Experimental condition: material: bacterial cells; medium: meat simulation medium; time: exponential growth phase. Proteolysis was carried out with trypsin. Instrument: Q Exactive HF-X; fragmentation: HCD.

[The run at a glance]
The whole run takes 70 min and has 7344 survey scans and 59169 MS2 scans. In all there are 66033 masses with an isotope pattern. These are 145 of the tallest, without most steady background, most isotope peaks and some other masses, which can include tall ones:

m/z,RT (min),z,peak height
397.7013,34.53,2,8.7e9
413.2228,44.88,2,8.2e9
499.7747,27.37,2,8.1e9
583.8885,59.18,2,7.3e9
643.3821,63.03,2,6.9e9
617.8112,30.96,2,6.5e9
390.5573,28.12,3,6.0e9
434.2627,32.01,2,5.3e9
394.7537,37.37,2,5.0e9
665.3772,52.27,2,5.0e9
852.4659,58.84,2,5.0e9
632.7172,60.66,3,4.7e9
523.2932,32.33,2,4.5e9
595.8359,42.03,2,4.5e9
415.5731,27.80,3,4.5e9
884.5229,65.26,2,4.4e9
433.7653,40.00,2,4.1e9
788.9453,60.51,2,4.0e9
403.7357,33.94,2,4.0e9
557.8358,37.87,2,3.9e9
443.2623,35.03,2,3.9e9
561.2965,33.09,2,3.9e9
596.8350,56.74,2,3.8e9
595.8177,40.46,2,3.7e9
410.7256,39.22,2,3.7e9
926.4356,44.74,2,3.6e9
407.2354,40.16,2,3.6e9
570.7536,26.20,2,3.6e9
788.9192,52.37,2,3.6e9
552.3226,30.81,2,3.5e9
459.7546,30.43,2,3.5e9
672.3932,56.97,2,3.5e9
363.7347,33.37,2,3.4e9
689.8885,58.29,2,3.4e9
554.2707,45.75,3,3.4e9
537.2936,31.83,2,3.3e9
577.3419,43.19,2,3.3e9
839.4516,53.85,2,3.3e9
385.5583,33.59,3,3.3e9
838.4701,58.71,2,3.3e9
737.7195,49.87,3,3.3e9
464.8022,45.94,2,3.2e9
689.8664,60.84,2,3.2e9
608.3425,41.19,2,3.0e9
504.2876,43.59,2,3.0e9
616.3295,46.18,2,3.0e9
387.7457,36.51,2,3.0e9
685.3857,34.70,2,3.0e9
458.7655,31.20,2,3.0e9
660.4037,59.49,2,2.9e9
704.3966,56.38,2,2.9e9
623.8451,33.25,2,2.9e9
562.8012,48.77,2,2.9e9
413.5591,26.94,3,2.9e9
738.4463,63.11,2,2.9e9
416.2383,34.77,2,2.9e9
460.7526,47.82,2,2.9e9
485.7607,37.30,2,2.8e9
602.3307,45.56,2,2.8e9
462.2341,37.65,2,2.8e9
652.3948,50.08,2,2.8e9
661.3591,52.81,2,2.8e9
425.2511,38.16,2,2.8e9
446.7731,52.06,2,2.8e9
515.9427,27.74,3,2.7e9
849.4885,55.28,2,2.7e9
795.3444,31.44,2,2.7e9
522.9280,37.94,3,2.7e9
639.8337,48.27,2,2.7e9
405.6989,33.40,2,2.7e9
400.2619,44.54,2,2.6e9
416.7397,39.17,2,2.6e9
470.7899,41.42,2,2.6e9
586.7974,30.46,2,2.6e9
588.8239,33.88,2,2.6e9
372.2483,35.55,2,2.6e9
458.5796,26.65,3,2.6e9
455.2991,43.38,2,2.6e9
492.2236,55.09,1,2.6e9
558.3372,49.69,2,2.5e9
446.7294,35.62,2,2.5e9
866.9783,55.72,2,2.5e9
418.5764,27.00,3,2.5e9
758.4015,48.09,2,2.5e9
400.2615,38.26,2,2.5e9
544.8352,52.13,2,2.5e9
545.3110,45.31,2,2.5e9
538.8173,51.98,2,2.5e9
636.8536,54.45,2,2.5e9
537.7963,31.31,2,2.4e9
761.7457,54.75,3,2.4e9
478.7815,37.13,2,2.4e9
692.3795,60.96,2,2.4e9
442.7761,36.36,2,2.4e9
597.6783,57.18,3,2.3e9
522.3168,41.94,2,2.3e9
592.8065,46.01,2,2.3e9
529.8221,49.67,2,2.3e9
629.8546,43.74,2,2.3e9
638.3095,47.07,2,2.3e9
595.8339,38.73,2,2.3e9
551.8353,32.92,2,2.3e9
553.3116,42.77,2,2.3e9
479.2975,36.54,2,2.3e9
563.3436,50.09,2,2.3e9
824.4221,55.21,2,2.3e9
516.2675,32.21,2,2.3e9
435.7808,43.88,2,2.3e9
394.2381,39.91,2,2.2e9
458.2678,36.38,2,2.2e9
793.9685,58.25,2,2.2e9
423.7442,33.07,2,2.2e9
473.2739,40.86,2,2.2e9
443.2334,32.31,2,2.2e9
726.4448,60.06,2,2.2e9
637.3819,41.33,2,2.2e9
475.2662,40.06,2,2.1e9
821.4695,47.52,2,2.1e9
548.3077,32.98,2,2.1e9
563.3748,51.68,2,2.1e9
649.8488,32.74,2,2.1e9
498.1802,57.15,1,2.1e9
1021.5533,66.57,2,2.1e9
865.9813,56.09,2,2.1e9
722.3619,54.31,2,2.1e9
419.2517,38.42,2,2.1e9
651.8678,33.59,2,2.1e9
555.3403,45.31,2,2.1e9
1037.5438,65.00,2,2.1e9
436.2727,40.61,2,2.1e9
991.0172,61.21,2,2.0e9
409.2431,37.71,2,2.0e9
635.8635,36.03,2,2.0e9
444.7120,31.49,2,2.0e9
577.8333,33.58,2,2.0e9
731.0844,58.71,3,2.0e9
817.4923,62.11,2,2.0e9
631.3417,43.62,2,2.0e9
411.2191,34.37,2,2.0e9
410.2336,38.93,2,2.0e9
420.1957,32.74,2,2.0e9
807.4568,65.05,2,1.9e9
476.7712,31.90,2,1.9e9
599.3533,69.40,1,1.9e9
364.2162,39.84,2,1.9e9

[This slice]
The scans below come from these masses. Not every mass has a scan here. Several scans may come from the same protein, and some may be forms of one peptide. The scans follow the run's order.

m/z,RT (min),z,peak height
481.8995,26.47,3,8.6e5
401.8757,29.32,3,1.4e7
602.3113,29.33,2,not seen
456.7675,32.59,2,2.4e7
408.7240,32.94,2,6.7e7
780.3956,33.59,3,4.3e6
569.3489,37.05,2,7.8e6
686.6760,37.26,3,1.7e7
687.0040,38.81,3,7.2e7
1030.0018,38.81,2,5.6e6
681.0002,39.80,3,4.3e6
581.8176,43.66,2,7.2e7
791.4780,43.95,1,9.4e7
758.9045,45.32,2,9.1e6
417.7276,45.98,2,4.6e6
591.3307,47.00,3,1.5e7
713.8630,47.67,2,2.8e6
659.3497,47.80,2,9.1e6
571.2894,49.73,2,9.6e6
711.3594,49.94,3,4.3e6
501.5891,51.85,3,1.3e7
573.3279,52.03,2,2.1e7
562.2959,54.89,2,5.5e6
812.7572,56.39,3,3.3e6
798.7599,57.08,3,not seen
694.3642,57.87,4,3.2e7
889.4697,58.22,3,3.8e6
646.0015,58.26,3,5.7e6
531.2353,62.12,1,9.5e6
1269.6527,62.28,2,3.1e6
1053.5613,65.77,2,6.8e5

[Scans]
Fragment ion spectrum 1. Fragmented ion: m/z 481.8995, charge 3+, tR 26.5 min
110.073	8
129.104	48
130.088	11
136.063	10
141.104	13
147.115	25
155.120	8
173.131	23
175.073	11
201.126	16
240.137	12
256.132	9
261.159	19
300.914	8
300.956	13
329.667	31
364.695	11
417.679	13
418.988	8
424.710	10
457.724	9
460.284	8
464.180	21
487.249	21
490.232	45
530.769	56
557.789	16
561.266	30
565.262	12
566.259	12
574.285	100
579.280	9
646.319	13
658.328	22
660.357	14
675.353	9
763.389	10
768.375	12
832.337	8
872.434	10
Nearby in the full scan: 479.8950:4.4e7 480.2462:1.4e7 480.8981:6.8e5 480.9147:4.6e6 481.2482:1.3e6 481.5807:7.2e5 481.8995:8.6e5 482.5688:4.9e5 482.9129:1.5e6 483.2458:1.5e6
Call: no confident match

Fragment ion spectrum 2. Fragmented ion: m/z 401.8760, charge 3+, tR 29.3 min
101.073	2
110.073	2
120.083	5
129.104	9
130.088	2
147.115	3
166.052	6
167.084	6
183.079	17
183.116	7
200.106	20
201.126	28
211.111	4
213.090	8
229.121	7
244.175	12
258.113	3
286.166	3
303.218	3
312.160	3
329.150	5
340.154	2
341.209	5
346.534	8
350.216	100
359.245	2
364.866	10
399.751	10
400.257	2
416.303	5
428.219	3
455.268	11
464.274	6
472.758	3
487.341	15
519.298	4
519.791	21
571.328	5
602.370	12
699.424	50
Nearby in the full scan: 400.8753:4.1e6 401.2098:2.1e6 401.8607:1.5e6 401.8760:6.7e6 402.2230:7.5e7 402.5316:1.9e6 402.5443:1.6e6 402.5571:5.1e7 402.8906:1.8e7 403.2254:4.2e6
Call: QMAAHLQYNK - about even, 60%
From: FadR family transcriptional regulator (CNY62_08315, A0A1D2KL54), if the peptide is right
Fragment ions: 147.12 [y1]; 472.76 [y8^2+]; 110.07 [imm H]; 101.07 [a1]; 130.09 [y1-NH3]

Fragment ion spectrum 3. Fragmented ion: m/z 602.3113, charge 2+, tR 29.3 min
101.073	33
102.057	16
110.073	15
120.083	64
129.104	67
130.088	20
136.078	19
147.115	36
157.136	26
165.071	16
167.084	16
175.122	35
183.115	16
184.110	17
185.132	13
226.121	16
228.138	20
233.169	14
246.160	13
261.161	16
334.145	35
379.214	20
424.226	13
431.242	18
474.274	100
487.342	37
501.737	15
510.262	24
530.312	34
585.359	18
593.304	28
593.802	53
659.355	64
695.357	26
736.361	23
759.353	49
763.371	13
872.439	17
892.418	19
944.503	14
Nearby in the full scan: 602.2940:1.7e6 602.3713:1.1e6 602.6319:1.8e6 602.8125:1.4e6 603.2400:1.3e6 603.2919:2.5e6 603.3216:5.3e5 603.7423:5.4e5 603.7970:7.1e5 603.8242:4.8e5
Call: QMAAHLQYNK - more likely than not, 65%
From: FadR family transcriptional regulator (CNY62_08315, A0A1D2KL54), if the peptide is right
Fragment ions: 147.12 [y1]; 101.07 [a1]; 593.30 [precursor-H2O^2+]; 130.09 [y1-NH3]; 136.08 [imm Y]; 110.07 [imm H]; 944.50 [y8]; 424.23 [y3]

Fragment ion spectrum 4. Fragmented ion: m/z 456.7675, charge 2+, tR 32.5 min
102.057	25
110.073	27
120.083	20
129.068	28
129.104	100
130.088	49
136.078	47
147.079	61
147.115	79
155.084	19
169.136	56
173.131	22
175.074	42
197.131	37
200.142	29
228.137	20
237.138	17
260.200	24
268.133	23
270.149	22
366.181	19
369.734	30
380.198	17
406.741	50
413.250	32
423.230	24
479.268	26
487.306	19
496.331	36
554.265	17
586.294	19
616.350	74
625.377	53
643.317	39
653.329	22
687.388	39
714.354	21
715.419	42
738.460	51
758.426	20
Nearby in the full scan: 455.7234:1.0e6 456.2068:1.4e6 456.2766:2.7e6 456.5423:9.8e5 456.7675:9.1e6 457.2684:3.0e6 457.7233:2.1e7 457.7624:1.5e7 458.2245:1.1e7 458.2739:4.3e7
Call: SSLEHVLK - almost certain, 99%
From: Ribonuclease P protein component (rnpA, A0A1D2JZ89)
Fragment ions: 129.10 [y1-H2O]; 147.12 [y1]; 147.08 [a2]; 625.38 [y5]; 738.46 [y6]; 130.09 [y1-NH3]; 175.07 [b2]; 496.33 [y4]; 413.25 [y7^2+]; 369.73 [y6^2+]; 110.07 [imm H]; 479.27 [internal LEHV]; 102.06 [imm E]; 260.20 [y2]; 653.33 [b6]; 270.15 [b3-H2O]; 366.18 [internal EHV]; 554.27 [b5]; 380.20 [internal LEH]

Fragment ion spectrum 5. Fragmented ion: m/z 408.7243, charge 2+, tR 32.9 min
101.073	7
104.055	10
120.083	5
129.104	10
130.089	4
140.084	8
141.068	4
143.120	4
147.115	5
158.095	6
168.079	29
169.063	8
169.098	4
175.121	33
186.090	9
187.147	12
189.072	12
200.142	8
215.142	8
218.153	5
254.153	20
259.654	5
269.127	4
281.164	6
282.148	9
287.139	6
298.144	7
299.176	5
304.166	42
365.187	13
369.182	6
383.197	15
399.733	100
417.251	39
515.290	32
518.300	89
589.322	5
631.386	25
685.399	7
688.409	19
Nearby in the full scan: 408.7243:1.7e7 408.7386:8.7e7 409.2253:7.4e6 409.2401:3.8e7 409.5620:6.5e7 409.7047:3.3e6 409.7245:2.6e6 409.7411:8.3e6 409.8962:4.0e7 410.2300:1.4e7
Call: MGIPAEAK - highly likely, 90%
From: TIGR01457 family HAD-type hydrolase (CNY62_08355, A0A1D2K067)
Fragment ions: 515.29 [y5]; 189.07 [b2]; 104.06 [imm M]; 129.10 [y1-H2O]; 200.14 [y2-H2O]; 685.40 [y7]; 147.12 [y1]; 218.15 [y2]; 130.09 [y1-NH3]

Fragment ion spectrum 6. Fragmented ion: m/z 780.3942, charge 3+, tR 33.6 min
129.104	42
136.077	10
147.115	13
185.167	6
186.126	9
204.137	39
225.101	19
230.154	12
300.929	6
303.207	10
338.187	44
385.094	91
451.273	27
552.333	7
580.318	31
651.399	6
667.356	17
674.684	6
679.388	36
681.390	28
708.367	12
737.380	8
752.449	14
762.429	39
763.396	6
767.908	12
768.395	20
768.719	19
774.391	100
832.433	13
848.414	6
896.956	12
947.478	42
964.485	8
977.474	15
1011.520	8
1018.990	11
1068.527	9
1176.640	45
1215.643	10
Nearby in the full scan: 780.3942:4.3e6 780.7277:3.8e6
Call: ESTKTEEGYVSSENRPELVGK - highly likely, 90%
From: Putative membrane bound hydrolase (BTBSAS_230009, A0A2X0RMQ0)
Fragment ions: 774.39 [precursor-H2O^3+]; 947.48 [y17^2+]; 129.10 [y1-H2O]; 204.14 [y2]; 147.12 [y1]; 832.43 [y15^2+]; 896.96 [y16^2+]; 708.37 [y19^3+]; 767.91 [y14^2+]; 1018.99 [b18^2+]; 303.21 [y3]; 1215.64 [y11]; 136.08 [imm Y]; 1068.53 [b19^2+]; 186.13 [y2-H2O]; 737.38 [y20^3+]; 1011.52 [y18^2+]; 674.68 [y18^3+]

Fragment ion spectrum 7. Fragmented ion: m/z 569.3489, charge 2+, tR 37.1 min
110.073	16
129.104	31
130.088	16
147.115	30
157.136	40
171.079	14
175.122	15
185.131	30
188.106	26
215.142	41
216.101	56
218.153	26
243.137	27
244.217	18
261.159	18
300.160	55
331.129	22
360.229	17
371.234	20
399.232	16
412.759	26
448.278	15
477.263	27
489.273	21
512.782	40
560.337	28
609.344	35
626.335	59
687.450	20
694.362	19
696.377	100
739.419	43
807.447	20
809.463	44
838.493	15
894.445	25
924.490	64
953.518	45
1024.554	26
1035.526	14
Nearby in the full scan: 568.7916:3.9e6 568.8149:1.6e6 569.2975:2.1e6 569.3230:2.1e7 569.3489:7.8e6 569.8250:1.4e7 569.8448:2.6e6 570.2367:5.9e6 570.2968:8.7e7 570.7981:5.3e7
Call: ELAHATLAIAK - highly likely, 90%
From: TIGR01457 family HAD-type hydrolase (CNY62_08355, A0A1D2K067)
Fragment ions: 215.14 [a2]; 129.10 [y1-H2O]; 147.12 [y1]; 560.34 [precursor-H2O^2+]; 243.14 [b2]; 218.15 [y2]; 412.76 [y8^2+]; 687.45 [y7]; 807.45 [b8]; 110.07 [imm H]; 130.09 [y1-NH3]; 448.28 [y9^2+]
Apparently also in the isolation window: IADVIHEVGGK (2+, m/z 569.32): 185.13 [b2]; 261.16 [y3]; 300.16 [b3]; 360.23 [y4]; 399.23 [b4]; 489.27 [y5]; 626.34 [y6]; 739.42 [y7]; 838.49 [y8]; 953.52 [y9]; 1024.55 [y10]

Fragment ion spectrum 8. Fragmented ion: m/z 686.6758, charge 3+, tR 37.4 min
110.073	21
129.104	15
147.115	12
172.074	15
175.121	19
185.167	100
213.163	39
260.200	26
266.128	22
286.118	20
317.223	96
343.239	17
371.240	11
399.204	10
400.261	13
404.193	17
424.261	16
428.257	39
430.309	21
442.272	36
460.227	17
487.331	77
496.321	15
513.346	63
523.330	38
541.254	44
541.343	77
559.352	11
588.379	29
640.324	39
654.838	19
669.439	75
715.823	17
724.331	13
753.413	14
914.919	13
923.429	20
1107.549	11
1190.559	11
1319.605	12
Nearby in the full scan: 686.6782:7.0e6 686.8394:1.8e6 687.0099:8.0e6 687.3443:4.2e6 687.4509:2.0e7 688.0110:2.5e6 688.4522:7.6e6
Call: IVNGNIQENC(cam)YIVHNDR - almost certain, 99%
From: MBL fold metallo-hydrolase (yqgX, A0A1D2KCQ7)
Fragment ions: 185.17 [a2]; 541.25 [y4]; 640.32 [y5]; 213.16 [b2]; 110.07 [imm H]; 923.43 [y15^2+]; 286.12 [internal NGN]; 175.12 [y1]; 404.19 [y3]; 715.82 [y11-NH3^2+]; 753.41 [y6]; 724.33 [y11^2+]; 914.92 [y15-NH3^2+]; 1319.61 [y10]; 1190.56 [y9]; 399.20 [internal NGNI]

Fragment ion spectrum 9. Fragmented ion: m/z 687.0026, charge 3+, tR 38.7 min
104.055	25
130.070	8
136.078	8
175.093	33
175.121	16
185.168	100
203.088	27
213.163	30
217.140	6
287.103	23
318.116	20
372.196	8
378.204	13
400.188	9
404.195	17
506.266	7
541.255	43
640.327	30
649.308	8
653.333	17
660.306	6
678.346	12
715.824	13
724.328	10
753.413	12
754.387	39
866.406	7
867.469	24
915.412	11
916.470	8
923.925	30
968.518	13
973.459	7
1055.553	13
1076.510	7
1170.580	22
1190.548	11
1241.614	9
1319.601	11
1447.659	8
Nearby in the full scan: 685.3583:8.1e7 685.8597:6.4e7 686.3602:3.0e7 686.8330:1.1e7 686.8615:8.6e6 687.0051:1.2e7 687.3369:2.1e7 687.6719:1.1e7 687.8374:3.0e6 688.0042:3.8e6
Against scan 8, this peptide measures about 0.98 Da heavier. The peaks in common include that scan's y1, y3, y4, y5, y6, y9, y10 and y11^2+. Shifted by that mass, divided by the ion's charge: that scan's y15^2+ to 923.93.
Call: IVN(deam)GNIQENC(cam)YIVHNDR - almost certain, 98%
From: MBL fold metallo-hydrolase (yqgX, A0A1D2KCQ7)
Fragment ions: 185.17 [a2]; 541.26 [y4]; 213.16 [b2]; 923.93 [y15^2+]; 640.33 [y5]; 287.10 [internal N(deam)GN]; 404.20 [y3]; 175.12 [y1]; 715.82 [y11-NH3^2+]; 753.41 [y6]; 1319.60 [y10]; 1190.55 [y9]; 915.41 [y15-NH3^2+]; 724.33 [y11^2+]; 400.19 [internal N(deam)GNI]; 649.31 [y16^3+]; 916.47 [y7]; 1447.66 [y11]; 136.08 [imm Y]; 866.41 [y14^2+]; 1076.51 [y8]; 973.46 [y16^2+]; 660.31 [y10^2+]

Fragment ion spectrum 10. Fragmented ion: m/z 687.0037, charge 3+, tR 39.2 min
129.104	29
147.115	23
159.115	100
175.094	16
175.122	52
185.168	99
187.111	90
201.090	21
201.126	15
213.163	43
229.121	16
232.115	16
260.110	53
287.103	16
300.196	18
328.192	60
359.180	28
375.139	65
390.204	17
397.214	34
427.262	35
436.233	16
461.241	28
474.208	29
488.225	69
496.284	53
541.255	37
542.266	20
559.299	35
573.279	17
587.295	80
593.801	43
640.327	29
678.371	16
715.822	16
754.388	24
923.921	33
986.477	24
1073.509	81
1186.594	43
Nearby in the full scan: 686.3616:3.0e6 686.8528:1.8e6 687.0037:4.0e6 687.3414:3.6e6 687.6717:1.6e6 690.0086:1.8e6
Same precursor as scan 9 and at about the same time. The peaks in common include scan 9's b2, y1, y4, y5 and y15^2+.
Call: IVN(deam)GNIQENC(cam)YIVHNDR - more likely than not, 70% / IVNGN(deam)IQENC(cam)YIVHNDR - less likely, 5%
From: MBL fold metallo-hydrolase (yqgX, A0A1D2KCQ7), if the peptide is right
Fragment ions (top candidate): 185.17 [a2]; 328.19 [b3]; 175.12 [y1]; 213.16 [b2]; 541.26 [y4]; 923.92 [y15^2+]; 640.33 [y5]; 300.20 [a3]; 287.10 [internal N(deam)GN]; 715.82 [y11-NH3^2+]

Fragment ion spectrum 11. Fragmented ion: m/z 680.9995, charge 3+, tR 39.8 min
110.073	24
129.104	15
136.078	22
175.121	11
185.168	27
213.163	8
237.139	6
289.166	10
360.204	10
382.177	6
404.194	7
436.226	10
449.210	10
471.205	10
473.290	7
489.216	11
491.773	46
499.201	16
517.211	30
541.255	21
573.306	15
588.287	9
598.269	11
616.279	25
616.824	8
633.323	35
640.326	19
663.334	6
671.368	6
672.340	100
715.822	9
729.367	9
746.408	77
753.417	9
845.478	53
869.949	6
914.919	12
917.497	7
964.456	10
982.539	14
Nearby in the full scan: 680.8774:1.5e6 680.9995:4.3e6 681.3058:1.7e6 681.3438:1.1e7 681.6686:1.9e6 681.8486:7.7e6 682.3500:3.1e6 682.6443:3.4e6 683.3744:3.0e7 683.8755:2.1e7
Call: IVNGNIQEN(-nh3)C(cam)YIVHNDR - less likely, 20% / IVNGNIQ(-nh3)ENC(cam)YIVHNDR - less likely, 10%
From: MBL fold metallo-hydrolase (yqgX, A0A1D2KCQ7), if the peptide is right
Fragment ions (top candidate): 185.17 [a2]; 110.07 [imm H]; 136.08 [imm Y]; 541.26 [y4]; 640.33 [y5]; 914.92 [y15^2+]; 175.12 [y1]; 964.46 [y16^2+]; 753.42 [y6]; 715.82 [y11^2+]; 213.16 [b2]; 404.19 [y3]

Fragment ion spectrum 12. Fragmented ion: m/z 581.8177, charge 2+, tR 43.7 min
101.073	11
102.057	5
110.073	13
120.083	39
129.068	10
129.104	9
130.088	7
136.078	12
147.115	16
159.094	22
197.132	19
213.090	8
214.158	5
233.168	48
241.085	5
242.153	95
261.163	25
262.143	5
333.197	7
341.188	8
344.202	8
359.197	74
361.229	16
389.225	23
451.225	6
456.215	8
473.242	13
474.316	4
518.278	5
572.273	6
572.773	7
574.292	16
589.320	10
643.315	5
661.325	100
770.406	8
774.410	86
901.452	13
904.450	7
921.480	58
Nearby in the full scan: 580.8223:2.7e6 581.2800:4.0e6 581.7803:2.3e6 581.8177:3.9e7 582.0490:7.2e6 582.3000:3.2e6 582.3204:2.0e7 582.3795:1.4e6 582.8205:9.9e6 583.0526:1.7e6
Call: GALFISTNPDK - almost certain, 99%
From: TIGR01457 family HAD-type hydrolase (CNY62_08355, A0A1D2K067)
Fragment ions: 661.33 [y6]; 242.15 [b3]; 774.41 [y7]; 359.20 [y3]; 921.48 [y8]; 233.17 [internal LF-CO]; 120.08 [imm F]; 261.16 [internal LF]; 389.23 [b4]; 574.29 [y5]; 361.23 [a4]; 147.12 [y1]; 473.24 [y4]; 101.07 [a2]; 129.07 [b2]; 129.10 [y1-H2O]; 341.19 [y3-H2O]; 213.09 [internal PD]; 456.22 [y4-NH3]; 130.09 [y1-NH3]; 904.45 [y8-NH3]; 643.32 [y6-H2O]; 262.14 [y2]; 214.16 [a3]

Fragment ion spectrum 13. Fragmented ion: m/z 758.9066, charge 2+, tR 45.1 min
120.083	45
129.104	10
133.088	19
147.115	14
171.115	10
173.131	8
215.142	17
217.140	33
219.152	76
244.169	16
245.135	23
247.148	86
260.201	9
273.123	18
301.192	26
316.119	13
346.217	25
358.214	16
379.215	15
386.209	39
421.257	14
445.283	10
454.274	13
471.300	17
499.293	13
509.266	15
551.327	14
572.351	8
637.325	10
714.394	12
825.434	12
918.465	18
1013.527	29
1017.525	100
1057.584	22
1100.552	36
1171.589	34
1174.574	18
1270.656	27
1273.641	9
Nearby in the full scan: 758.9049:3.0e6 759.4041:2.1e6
Call: FVVASGNQYYQLK - almost certain, 99%
From: Putative phosphatase (BTBSAS_10043, A0A2X0QWM1)
Fragment ions: 247.15 [b2]; 219.15 [a2]; 120.08 [imm F]; 1100.55 [y9]; 1171.59 [y10]; 1013.53 [y8]; 1270.66 [y11]; 346.22 [b3]; 551.33 [y4]; 147.12 [y1]; 714.39 [y5]; 129.10 [y1-H2O]; 260.20 [y2]

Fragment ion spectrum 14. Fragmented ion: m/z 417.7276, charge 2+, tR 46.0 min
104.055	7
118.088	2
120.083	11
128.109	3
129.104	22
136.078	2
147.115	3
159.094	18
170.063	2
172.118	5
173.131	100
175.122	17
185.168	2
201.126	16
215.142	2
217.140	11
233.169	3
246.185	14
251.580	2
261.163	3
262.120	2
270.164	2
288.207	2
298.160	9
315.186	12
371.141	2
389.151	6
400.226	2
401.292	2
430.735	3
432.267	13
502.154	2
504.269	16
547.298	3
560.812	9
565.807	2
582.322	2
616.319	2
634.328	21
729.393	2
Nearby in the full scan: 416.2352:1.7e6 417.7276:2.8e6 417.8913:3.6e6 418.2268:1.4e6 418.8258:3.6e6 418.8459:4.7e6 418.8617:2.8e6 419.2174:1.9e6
Call: SLSDWKV - almost certain, 98%
From: TIGR01457 family HAD-type hydrolase (CNY62_08355, A0A1D2K067)
Fragment ions: 173.13 [a2]; 634.33 [y5]; 159.09 [imm W]; 201.13 [b2]; 246.19 [y2]; 432.27 [y3]; 315.19 [internal WK]; 389.15 [internal SDW]; 547.30 [y4]; 616.32 [y5-H2O]; 118.09 [y1]; 371.14 [internal SDW-H2O]

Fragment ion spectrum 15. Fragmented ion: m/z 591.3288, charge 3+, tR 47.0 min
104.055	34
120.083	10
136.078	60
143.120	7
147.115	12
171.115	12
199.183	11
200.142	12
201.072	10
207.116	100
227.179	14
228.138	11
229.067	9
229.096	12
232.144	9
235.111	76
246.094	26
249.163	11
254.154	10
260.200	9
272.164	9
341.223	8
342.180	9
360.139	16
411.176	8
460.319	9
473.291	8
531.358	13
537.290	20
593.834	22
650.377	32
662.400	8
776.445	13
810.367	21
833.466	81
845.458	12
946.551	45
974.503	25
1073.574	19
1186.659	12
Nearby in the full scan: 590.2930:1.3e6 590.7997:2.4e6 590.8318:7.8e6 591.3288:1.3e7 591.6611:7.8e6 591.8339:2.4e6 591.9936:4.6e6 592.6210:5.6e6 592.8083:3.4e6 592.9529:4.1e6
Call: MNNILLVEDEKNLAR - almost certain, 99%
From: DNA-binding response regulator (ykoG, A0A1D2KQA7)
Fragment ions: 104.06 [imm M]; 650.38 [y11^2+]; 246.09 [b2]; 974.50 [y8]; 593.83 [y10^2+]; 537.29 [y9^2+]; 1073.57 [y9]; 360.14 [b3]; 845.46 [y7]; 1186.66 [y10]; 229.07 [b2-NH3]; 342.18 [internal NNI]; 341.22 [internal NIL]; 473.29 [y4]
Apparently also in the isolation window: AYIGNMATVIK (2+, m/z 590.83): 147.12 [y1]; 235.11 [b2]; 260.20 [y2]; 460.32 [y4]; 531.36 [y5]; 662.40 [y6]; 776.45 [y7]; 833.47 [y8]; 946.55 [y9]

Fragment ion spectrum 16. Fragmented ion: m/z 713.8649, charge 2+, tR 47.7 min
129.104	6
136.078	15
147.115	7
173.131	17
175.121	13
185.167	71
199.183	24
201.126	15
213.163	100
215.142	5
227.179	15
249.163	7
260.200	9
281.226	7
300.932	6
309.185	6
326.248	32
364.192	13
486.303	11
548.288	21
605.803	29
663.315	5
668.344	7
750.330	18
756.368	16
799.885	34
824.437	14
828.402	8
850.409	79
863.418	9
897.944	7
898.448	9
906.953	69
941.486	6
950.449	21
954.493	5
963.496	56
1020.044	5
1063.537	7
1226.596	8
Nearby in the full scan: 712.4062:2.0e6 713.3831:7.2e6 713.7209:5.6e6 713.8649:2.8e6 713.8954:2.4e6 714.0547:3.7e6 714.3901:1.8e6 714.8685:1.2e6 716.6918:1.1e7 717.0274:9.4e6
Call: TVYLSLGSNMGER - almost certain, 99%
From: 2-amino-4-hydroxy-6-hydroxymethyldihydropteridine diphosphokinase (folK, A0A2X0QMZ7)
Fragment ions: 950.45 [y9]; 750.33 [y7]; 173.13 [a2]; 136.08 [imm Y]; 201.13 [b2]; 175.12 [y1]; 364.19 [b3]; 863.42 [y8]; 1226.60 [y11]; 1063.54 [y10]

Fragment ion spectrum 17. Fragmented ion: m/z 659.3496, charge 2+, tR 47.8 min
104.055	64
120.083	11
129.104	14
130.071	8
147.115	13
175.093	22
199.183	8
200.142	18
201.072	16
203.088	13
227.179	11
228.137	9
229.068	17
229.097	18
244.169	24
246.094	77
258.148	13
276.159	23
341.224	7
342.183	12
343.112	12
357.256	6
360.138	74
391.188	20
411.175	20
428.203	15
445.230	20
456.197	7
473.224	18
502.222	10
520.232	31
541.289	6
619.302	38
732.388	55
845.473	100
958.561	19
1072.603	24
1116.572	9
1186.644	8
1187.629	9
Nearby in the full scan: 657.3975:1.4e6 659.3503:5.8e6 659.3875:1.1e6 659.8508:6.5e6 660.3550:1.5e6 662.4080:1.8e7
Compared with scan 15, the neutral mass is about 454.28 Da lighter. Shared peaks include that scan's b2 and b3. Moved by the same mass: scan 15's y7 to 391.19 (y3 here), y8 to 520.23 (y4 here), y9 to 619.30 (y5 here), y10 to 732.39 (y6 here).
Call: MNNILLVEDEK - almost certain, 99%
From: DNA-binding response regulator (ykoG, A0A1D2KQA7)
Fragment ions: 845.47 [y7]; 246.09 [b2]; 360.14 [b3]; 104.06 [imm M]; 732.39 [y6]; 619.30 [y5]; 520.23 [y4]; 1072.60 [y9]; 276.16 [y2]; 391.19 [y3]; 445.23 [a4]; 958.56 [y8]; 473.22 [b4]; 200.14 [internal NI-CO]; 229.10 [internal NN]; 229.07 [b2-NH3]; 129.10 [y1-H2O]; 147.12 [y1]; 258.15 [y2-H2O]; 342.18 [internal NNI]; 343.11 [b3-NH3]; 227.18 [internal IL]; 502.22 [y4-H2O]; 228.14 [internal NI]; 199.18 [internal IL-CO]; 1186.64 [y10]; 456.20 [b4-NH3]; 341.22 [internal NIL]

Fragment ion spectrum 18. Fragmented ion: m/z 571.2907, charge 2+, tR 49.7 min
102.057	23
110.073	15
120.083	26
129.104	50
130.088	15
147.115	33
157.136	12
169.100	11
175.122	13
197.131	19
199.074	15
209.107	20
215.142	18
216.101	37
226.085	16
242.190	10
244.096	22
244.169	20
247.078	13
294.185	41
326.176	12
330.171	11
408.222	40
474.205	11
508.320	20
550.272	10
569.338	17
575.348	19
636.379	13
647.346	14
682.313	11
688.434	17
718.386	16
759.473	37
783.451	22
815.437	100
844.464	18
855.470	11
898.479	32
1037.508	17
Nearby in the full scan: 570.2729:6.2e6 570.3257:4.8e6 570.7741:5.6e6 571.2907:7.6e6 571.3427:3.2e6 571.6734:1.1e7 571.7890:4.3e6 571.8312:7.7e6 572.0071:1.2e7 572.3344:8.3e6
Call: NEDFQTIFK - almost certain, 99%
From: Ribonuclease P protein component (rnpA, A0A1D2JZ89)
Fragment ions: 129.10 [y1-H2O]; 294.19 [y2]; 216.10 [a2]; 147.12 [y1]; 898.48 [y7]; 120.08 [imm F]; 102.06 [imm E]; 244.10 [b2]; 783.45 [y6]; 508.32 [y4]; 226.09 [b2-H2O]; 130.09 [y1-NH3]; 636.38 [y5]
Apparently also in the isolation window: IKTPTGQEVALSELVK (3+, m/z 571.67): 242.19 [b2]; 575.35 [y5]; 688.43 [y6]; 759.47 [y7]; 855.47 [b8]

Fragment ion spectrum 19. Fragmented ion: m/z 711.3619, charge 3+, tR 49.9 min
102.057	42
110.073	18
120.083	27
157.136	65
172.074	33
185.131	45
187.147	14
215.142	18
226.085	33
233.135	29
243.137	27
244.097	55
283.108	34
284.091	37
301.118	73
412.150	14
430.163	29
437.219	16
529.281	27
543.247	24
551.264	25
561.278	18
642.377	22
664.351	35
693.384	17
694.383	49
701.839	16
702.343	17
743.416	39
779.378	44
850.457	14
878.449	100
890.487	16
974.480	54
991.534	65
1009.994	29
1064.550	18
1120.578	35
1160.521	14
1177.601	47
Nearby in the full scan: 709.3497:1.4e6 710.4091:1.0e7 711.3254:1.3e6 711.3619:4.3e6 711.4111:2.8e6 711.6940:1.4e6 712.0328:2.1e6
Call: LAGNDYAHLGETFTLERPQ - highly likely, 90%
From: Flavin reductase family protein (CNY62_05595, A0A1D2LNI1)
Fragment ions: 157.14 [a2]; 991.53 [y8]; 974.48 [y17^2+]; 1177.60 [y10]; 185.13 [b2]; 102.06 [imm E]; 743.42 [y6]; 1120.58 [y9]; 1009.99 [y18^2+]; 529.28 [y4]; 120.08 [imm F]; 110.07 [imm H]; 890.49 [y7]; 437.22 [internal HLGE]

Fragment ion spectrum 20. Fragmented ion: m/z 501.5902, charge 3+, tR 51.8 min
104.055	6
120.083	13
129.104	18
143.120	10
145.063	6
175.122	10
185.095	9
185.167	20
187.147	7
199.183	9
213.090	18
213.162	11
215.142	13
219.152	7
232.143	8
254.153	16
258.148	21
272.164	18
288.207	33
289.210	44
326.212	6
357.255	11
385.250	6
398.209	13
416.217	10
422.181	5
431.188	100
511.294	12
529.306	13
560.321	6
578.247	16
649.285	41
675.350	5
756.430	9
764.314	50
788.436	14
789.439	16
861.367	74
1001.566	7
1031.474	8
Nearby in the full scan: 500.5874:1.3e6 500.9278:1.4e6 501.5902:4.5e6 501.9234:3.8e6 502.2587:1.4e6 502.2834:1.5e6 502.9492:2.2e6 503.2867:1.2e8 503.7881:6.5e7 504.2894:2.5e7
Call: not identified

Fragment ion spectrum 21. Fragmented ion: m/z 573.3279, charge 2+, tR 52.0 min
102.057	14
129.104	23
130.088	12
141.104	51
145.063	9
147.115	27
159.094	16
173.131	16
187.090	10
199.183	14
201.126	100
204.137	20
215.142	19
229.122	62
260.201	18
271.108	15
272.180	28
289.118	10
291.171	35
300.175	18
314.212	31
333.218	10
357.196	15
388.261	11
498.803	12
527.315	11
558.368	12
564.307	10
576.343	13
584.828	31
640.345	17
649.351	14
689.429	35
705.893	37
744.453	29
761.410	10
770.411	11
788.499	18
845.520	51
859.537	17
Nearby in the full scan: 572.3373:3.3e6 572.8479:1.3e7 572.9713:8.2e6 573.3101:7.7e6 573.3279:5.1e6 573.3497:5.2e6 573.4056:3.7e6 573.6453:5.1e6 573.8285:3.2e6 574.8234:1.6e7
Call: SGGSIWAVIQK - almost certain, 98%
From: Class I SAM-dependent methyltransferase (CNY62_06425, A0A1D2KCY1)
Fragment ions: 744.45 [y6]; 147.12 [y1]; 129.10 [y1-H2O]; 159.09 [imm W]; 271.11 [b4-H2O]; 130.09 [y1-NH3]; 558.37 [y5]; 388.26 [y3]; 289.12 [b4]; 145.06 [b2]

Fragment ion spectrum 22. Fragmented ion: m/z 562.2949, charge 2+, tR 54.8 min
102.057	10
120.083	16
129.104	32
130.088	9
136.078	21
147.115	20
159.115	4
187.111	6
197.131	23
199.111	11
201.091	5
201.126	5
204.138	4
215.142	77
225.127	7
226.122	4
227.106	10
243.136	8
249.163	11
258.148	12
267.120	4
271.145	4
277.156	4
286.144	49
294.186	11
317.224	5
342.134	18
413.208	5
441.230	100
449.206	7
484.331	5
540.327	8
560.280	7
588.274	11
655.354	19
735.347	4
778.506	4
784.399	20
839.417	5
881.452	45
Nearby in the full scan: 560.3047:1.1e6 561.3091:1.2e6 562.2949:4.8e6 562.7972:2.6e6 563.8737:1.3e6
Call: ELPEDVFFK - almost certain, 99%
From: Putative phosphatase (BTBSAS_10043, A0A2X0QWM1)
Fragment ions: 441.23 [y7^2+]; 215.14 [a2]; 881.45 [y7]; 129.10 [y1-H2O]; 784.40 [y6]; 147.12 [y1]; 655.35 [y5]; 342.13 [internal PED]; 120.08 [imm F]; 294.19 [y2]; 199.11 [internal PE-CO]; 588.27 [internal PEDVF]; 227.11 [internal PE]; 102.06 [a1]; 130.09 [y1-NH3]; 243.14 [b2]; 540.33 [y4]; 225.13 [b2-H2O]; 277.16 [y2-NH3]; 735.35 [internal PEDVFF]

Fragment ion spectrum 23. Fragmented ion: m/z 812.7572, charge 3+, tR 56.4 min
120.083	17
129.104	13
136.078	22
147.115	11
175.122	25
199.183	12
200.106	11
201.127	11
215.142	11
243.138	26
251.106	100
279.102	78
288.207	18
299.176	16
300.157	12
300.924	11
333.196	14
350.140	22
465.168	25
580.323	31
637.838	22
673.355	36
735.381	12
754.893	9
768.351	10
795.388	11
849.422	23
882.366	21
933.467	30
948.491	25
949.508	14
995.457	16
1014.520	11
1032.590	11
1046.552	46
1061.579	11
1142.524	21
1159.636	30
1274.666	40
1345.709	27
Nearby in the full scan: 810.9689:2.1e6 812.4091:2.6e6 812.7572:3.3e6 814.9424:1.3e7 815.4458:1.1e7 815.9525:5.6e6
Call: ADLETVEKQPTYIVNSLSDWK - highly likely, 90%
From: TIGR01457 family HAD-type hydrolase (CNY62_08355, A0A1D2K067)
Fragment ions: 948.49 [y8]; 849.42 [y7]; 136.08 [imm Y]; 333.20 [y2]; 129.10 [y1-H2O]; 735.38 [y6]; 300.16 [b3]; 1014.52 [b9]; 1061.58 [y9]; 147.12 [y1]

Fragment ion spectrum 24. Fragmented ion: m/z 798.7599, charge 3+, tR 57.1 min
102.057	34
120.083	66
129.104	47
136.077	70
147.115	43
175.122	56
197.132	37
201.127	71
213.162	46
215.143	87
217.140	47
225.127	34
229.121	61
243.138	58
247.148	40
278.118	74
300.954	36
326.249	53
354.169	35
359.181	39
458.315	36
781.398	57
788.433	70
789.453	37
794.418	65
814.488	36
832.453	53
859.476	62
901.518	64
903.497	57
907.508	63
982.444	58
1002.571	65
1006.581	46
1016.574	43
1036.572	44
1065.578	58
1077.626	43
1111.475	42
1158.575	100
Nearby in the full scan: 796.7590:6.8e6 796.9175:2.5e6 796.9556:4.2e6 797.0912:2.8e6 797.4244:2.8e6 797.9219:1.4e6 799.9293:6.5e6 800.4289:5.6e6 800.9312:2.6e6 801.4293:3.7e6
Call: YNIGDKLPNEFELATELNVGR picked at isotope +2 - about even, 50%
From: FadR family transcriptional regulator (CNY62_08315, A0A1D2KL54), if the peptide is right
Fragment ions: 278.12 [b2]; 788.43 [y7]; 136.08 [imm Y]; 120.08 [imm F]; 859.48 [y8]; 175.12 [y1]

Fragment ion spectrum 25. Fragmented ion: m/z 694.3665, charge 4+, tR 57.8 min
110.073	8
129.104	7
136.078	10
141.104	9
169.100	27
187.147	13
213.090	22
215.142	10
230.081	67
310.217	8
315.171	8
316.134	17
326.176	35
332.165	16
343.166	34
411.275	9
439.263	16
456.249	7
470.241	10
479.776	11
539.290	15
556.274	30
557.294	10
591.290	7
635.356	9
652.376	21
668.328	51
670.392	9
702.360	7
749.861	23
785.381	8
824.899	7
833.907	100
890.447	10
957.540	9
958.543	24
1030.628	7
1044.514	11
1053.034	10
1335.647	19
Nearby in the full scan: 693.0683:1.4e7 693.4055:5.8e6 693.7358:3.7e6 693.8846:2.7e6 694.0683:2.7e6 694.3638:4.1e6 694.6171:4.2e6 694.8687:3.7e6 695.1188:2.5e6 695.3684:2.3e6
Call: DNILTLPDILPAYPGHGDSTTIGHEK - almost certain, 99%
From: MBL fold metallo-hydrolase (yqgX, A0A1D2KCQ7)
Fragment ions: 833.91 [y16^2+]; 230.08 [b2]; 668.33 [y13^2+]; 326.18 [internal LPD]; 343.17 [b3]; 556.27 [y16^3+]; 169.10 [internal PA]; 749.86 [y14^2+]; 213.09 [internal PD]; 652.38 [b6-H2O]; 1335.65 [y13]; 332.17 [internal PAY]; 439.26 [internal LPDI]; 539.29 [b5-H2O]; 187.15 [internal LT-CO]; 1044.51 [y10]; 1053.03 [y20^2+]; 136.08 [imm Y]; 890.45 [y17^2+]; 470.24 [y4]; 215.14 [internal LT]; 670.39 [b6]; 141.10 [internal PA-CO]; 315.17 [a3]; 785.38 [y15^2+]; 110.07 [imm H]; 824.90 [y16-H2O^2+]; 591.29 [y11^2+]; 456.25 [b4]; 702.36 [y20^3+]; 129.10 [y1-H2O]

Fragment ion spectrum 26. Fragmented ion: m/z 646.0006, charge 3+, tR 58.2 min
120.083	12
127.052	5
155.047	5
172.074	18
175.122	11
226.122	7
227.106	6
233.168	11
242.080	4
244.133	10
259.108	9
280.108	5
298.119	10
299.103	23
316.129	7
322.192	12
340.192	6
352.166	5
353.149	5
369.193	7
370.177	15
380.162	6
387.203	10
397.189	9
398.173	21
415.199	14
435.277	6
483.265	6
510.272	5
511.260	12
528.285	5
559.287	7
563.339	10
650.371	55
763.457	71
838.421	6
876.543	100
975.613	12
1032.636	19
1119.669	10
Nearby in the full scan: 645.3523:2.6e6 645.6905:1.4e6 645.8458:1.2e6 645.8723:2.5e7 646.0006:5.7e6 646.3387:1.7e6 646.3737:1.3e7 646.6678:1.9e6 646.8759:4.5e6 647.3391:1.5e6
Call: FLPELIEEAQQYYHR - about even, 60%
From: Putative phosphatase (BTBSAS_10043, A0A2X0QWM1), if the peptide is right
Fragment ions: 120.08 [imm F]; 175.12 [y1]; 233.17 [a2]; 838.42 [y13^2+]

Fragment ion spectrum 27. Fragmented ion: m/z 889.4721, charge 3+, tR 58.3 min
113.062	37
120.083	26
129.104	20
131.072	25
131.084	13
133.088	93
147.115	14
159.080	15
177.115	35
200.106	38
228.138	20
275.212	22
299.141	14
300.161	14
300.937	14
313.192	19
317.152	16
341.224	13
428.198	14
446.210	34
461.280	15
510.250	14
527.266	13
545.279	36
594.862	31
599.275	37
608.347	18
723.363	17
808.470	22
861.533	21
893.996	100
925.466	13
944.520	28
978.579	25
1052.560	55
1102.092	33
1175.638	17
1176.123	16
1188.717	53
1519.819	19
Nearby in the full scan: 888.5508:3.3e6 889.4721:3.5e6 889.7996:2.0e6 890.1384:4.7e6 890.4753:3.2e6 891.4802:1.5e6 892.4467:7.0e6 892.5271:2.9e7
Call: GTGTFVSETPGISEDPLGLSFIADKK - almost certain, 99%
From: FadR family transcriptional regulator (CNY62_08315, A0A1D2KL54)
Fragment ions: 894.00 [y17^2+]; 1052.56 [y20^2+]; 1188.72 [y11]; 599.28 [internal PGISED]; 545.28 [b6-H2O]; 446.21 [b5-H2O]; 1102.09 [y21^2+]; 594.86 [y11^2+]; 944.52 [y18^2+]; 120.08 [imm F]; 978.58 [y9]; 808.47 [y7]; 275.21 [y2]; 129.10 [y1-H2O]; 1519.82 [y14]; 1175.64 [y22^2+]; 317.15 [b4]; 159.08 [b2]; 461.28 [y4]; 299.14 [b4-H2O]; 300.16 [internal IAD]; 147.12 [y1]; 131.08 [a2]

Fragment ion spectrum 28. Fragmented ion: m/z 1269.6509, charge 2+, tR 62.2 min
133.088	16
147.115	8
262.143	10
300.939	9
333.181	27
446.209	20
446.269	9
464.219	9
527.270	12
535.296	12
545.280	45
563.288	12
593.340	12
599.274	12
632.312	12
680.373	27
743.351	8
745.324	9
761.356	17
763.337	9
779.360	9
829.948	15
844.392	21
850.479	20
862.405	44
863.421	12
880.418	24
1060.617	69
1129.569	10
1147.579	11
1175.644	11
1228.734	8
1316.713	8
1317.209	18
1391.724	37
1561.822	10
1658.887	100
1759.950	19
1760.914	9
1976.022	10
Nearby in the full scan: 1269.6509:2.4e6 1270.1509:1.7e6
Compared with scan 27, this peptide measures about 128.11 Da lighter. Shared peaks include that scan's y1. Shifted by that mass: scan 27's y4 to 333.18 (y3 here), y7 to 680.37 (y6 here), y9 to 850.48 (y8 here), y11 to 1060.62 (y10 here), y14 to 1391.72 (y13 here).
Call: GTGTFVSETPGISEDPLGLSFIADK - almost certain, 99%
From: FadR family transcriptional regulator (CNY62_08315, A0A1D2KL54)
Fragment ions: 1658.89 [y16]; 1060.62 [y10]; 545.28 [b6-H2O]; 862.41 [b9-H2O]; 1391.72 [y13]; 680.37 [y6]; 333.18 [y3]; 880.42 [b9]; 446.21 [b5-H2O]; 850.48 [y8]; 1759.95 [y17]; 761.36 [b8-H2O]; 829.95 [y16^2+]; 593.34 [y5]; 563.29 [b6]; 599.27 [internal PGISED]; 632.31 [b7-H2O]; 535.30 [a6]; 1175.64 [y11]; 1147.58 [b12]; 1561.82 [y15]; 1976.02 [y19]; 262.14 [y2]; 1129.57 [b12-H2O]; 446.27 [y4]; 464.22 [b5]; 779.36 [b8]; 147.12 [y1]

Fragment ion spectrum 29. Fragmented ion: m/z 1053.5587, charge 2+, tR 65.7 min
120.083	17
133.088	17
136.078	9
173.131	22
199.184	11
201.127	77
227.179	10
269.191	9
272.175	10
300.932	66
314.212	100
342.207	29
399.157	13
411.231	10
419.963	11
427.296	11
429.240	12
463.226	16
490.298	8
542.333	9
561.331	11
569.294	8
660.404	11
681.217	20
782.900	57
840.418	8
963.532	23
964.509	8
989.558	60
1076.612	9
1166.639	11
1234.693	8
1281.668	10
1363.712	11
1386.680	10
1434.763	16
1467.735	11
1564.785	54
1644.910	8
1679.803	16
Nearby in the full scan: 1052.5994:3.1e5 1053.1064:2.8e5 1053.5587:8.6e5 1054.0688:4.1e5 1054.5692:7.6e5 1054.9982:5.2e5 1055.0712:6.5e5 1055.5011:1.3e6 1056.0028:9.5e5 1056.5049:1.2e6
Call: SLIIDPGEDYETIVATIEK - almost certain, 99%
From: MBL fold metallo-hydrolase (yqgX, A0A1D2KCQ7)
Fragment ions: 314.21 [b3]; 201.13 [b2]; 782.90 [y14^2+]; 1564.79 [y14]; 342.21 [internal IID]; 173.13 [a2]; 1679.80 [y15]; 399.16 [internal DPGE]; 561.33 [y5]; 1166.64 [y10]; 660.40 [y6]; 1467.74 [y13]; 199.18 [internal LI-CO]; 427.30 [b4]; 227.18 [internal LI]; 1281.67 [y11]; 542.33 [b5]; 136.08 [imm Y]; 490.30 [y4]; 840.42 [y15^2+]

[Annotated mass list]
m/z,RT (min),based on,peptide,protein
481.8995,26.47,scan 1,unknown,-
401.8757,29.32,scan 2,QMAAHLQYNK (uncertain),"FadR family transcriptional regulator (A0A1D2KL54), if the peptide is right"
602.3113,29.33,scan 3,QMAAHLQYNK (uncertain),"FadR family transcriptional regulator (A0A1D2KL54), if the peptide is right"
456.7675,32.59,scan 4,SSLEHVLK,rnpA
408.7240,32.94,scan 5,MGIPAEAK,TIGR01457 family HAD-type hydrolase (A0A1D2K067)
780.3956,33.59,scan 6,ESTKTEEGYVSSENRPELVGK,Putative membrane bound hydrolase (A0A2X0RMQ0)
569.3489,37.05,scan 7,ELAHATLAIAK,TIGR01457 family HAD-type hydrolase (A0A1D2K067)
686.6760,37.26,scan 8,IVNGNIQENC(cam)YIVHNDR,yqgX
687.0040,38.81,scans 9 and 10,IVN(deam)GNIQENC(cam)YIVHNDR,yqgX
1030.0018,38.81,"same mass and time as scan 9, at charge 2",IVN(deam)GNIQENC(cam)YIVHNDR,yqgX
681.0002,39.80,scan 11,IVNGNIQEN(-nh3)C(cam)YIVHNDR (only a guess),"yqgX, if the peptide is right"
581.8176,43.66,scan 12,GALFISTNPDK,TIGR01457 family HAD-type hydrolase (A0A1D2K067)
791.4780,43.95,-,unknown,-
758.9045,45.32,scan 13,FVVASGNQYYQLK,Putative phosphatase (A0A2X0QWM1)
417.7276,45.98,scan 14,SLSDWKV,TIGR01457 family HAD-type hydrolase (A0A1D2K067)
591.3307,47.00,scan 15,MNNILLVEDEKNLAR,ykoG
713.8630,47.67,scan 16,TVYLSLGSNMGER,folK
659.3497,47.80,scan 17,MNNILLVEDEK,ykoG
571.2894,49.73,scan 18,NEDFQTIFK,rnpA
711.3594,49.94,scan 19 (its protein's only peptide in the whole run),LAGNDYAHLGETFTLERPQ,Flavin reductase family protein (A0A1D2LNI1) (rests on one peptide)
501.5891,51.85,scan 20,unknown,-
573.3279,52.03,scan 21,SGGSIWAVIQK,Class I SAM-dependent methyltransferase (A0A1D2KCY1)
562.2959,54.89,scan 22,ELPEDVFFK,Putative phosphatase (A0A2X0QWM1)
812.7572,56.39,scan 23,ADLETVEKQPTYIVNSLSDWK,TIGR01457 family HAD-type hydrolase (A0A1D2K067)
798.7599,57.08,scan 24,YNIGDKLPNEFELATELNVGR picked at isotope +2 (uncertain),"FadR family transcriptional regulator (A0A1D2KL54), if the peptide is right"
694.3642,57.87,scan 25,DNILTLPDILPAYPGHGDSTTIGHEK,yqgX
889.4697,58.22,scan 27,GTGTFVSETPGISEDPLGLSFIADKK,FadR family transcriptional regulator (A0A1D2KL54)
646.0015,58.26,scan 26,FLPELIEEAQQYYHR (uncertain),"Putative phosphatase (A0A2X0QWM1), if the peptide is right"
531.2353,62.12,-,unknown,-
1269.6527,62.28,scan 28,GTGTFVSETPGISEDPLGLSFIADK,FadR family transcriptional regulator (A0A1D2KL54)
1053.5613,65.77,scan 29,SLIIDPGEDYETIVATIEK,yqgX

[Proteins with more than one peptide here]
- Scans 4 and 18: 2 peptides of Ribonuclease P protein component (rnpA, A0A1D2JZ89). These scans cover residues 10-18 and 101-108 of its 118 residues.
- Scans 5, 7, 12, 14 and 23: 5 peptides of TIGR01457 family HAD-type hydrolase (CNY62_08355, A0A1D2K067). These scans cover residues 60-67, 128-149 and 233-254 of its 254 residues.
- Scans 8, 9, 25 and 29: 3 peptides of MBL fold metallo-hydrolase (yqgX, A0A1D2KCQ7). These scans cover residues 7-23, 25-43 and 173-198 of its 205 residues. Scans 10 and 11 may belong here too.
- Scans 13 and 22: 2 peptides of Putative phosphatase (BTBSAS_10043, A0A2X0QWM1). These scans cover residues 39-51 and 140-148 of its 265 residues. Scan 26 may belong here too.
- Scans 15 and 17: 2 peptides of DNA-binding response regulator (ykoG, A0A1D2KQA7). These scans cover residues 1-15 of its 227 residues.
- Scans 27 and 28: 2 peptides of FadR family transcriptional regulator (CNY62_08315, A0A1D2KL54). These scans cover residues 70-95 of its 228 residues. Scans 2, 3 and 24 may belong here too.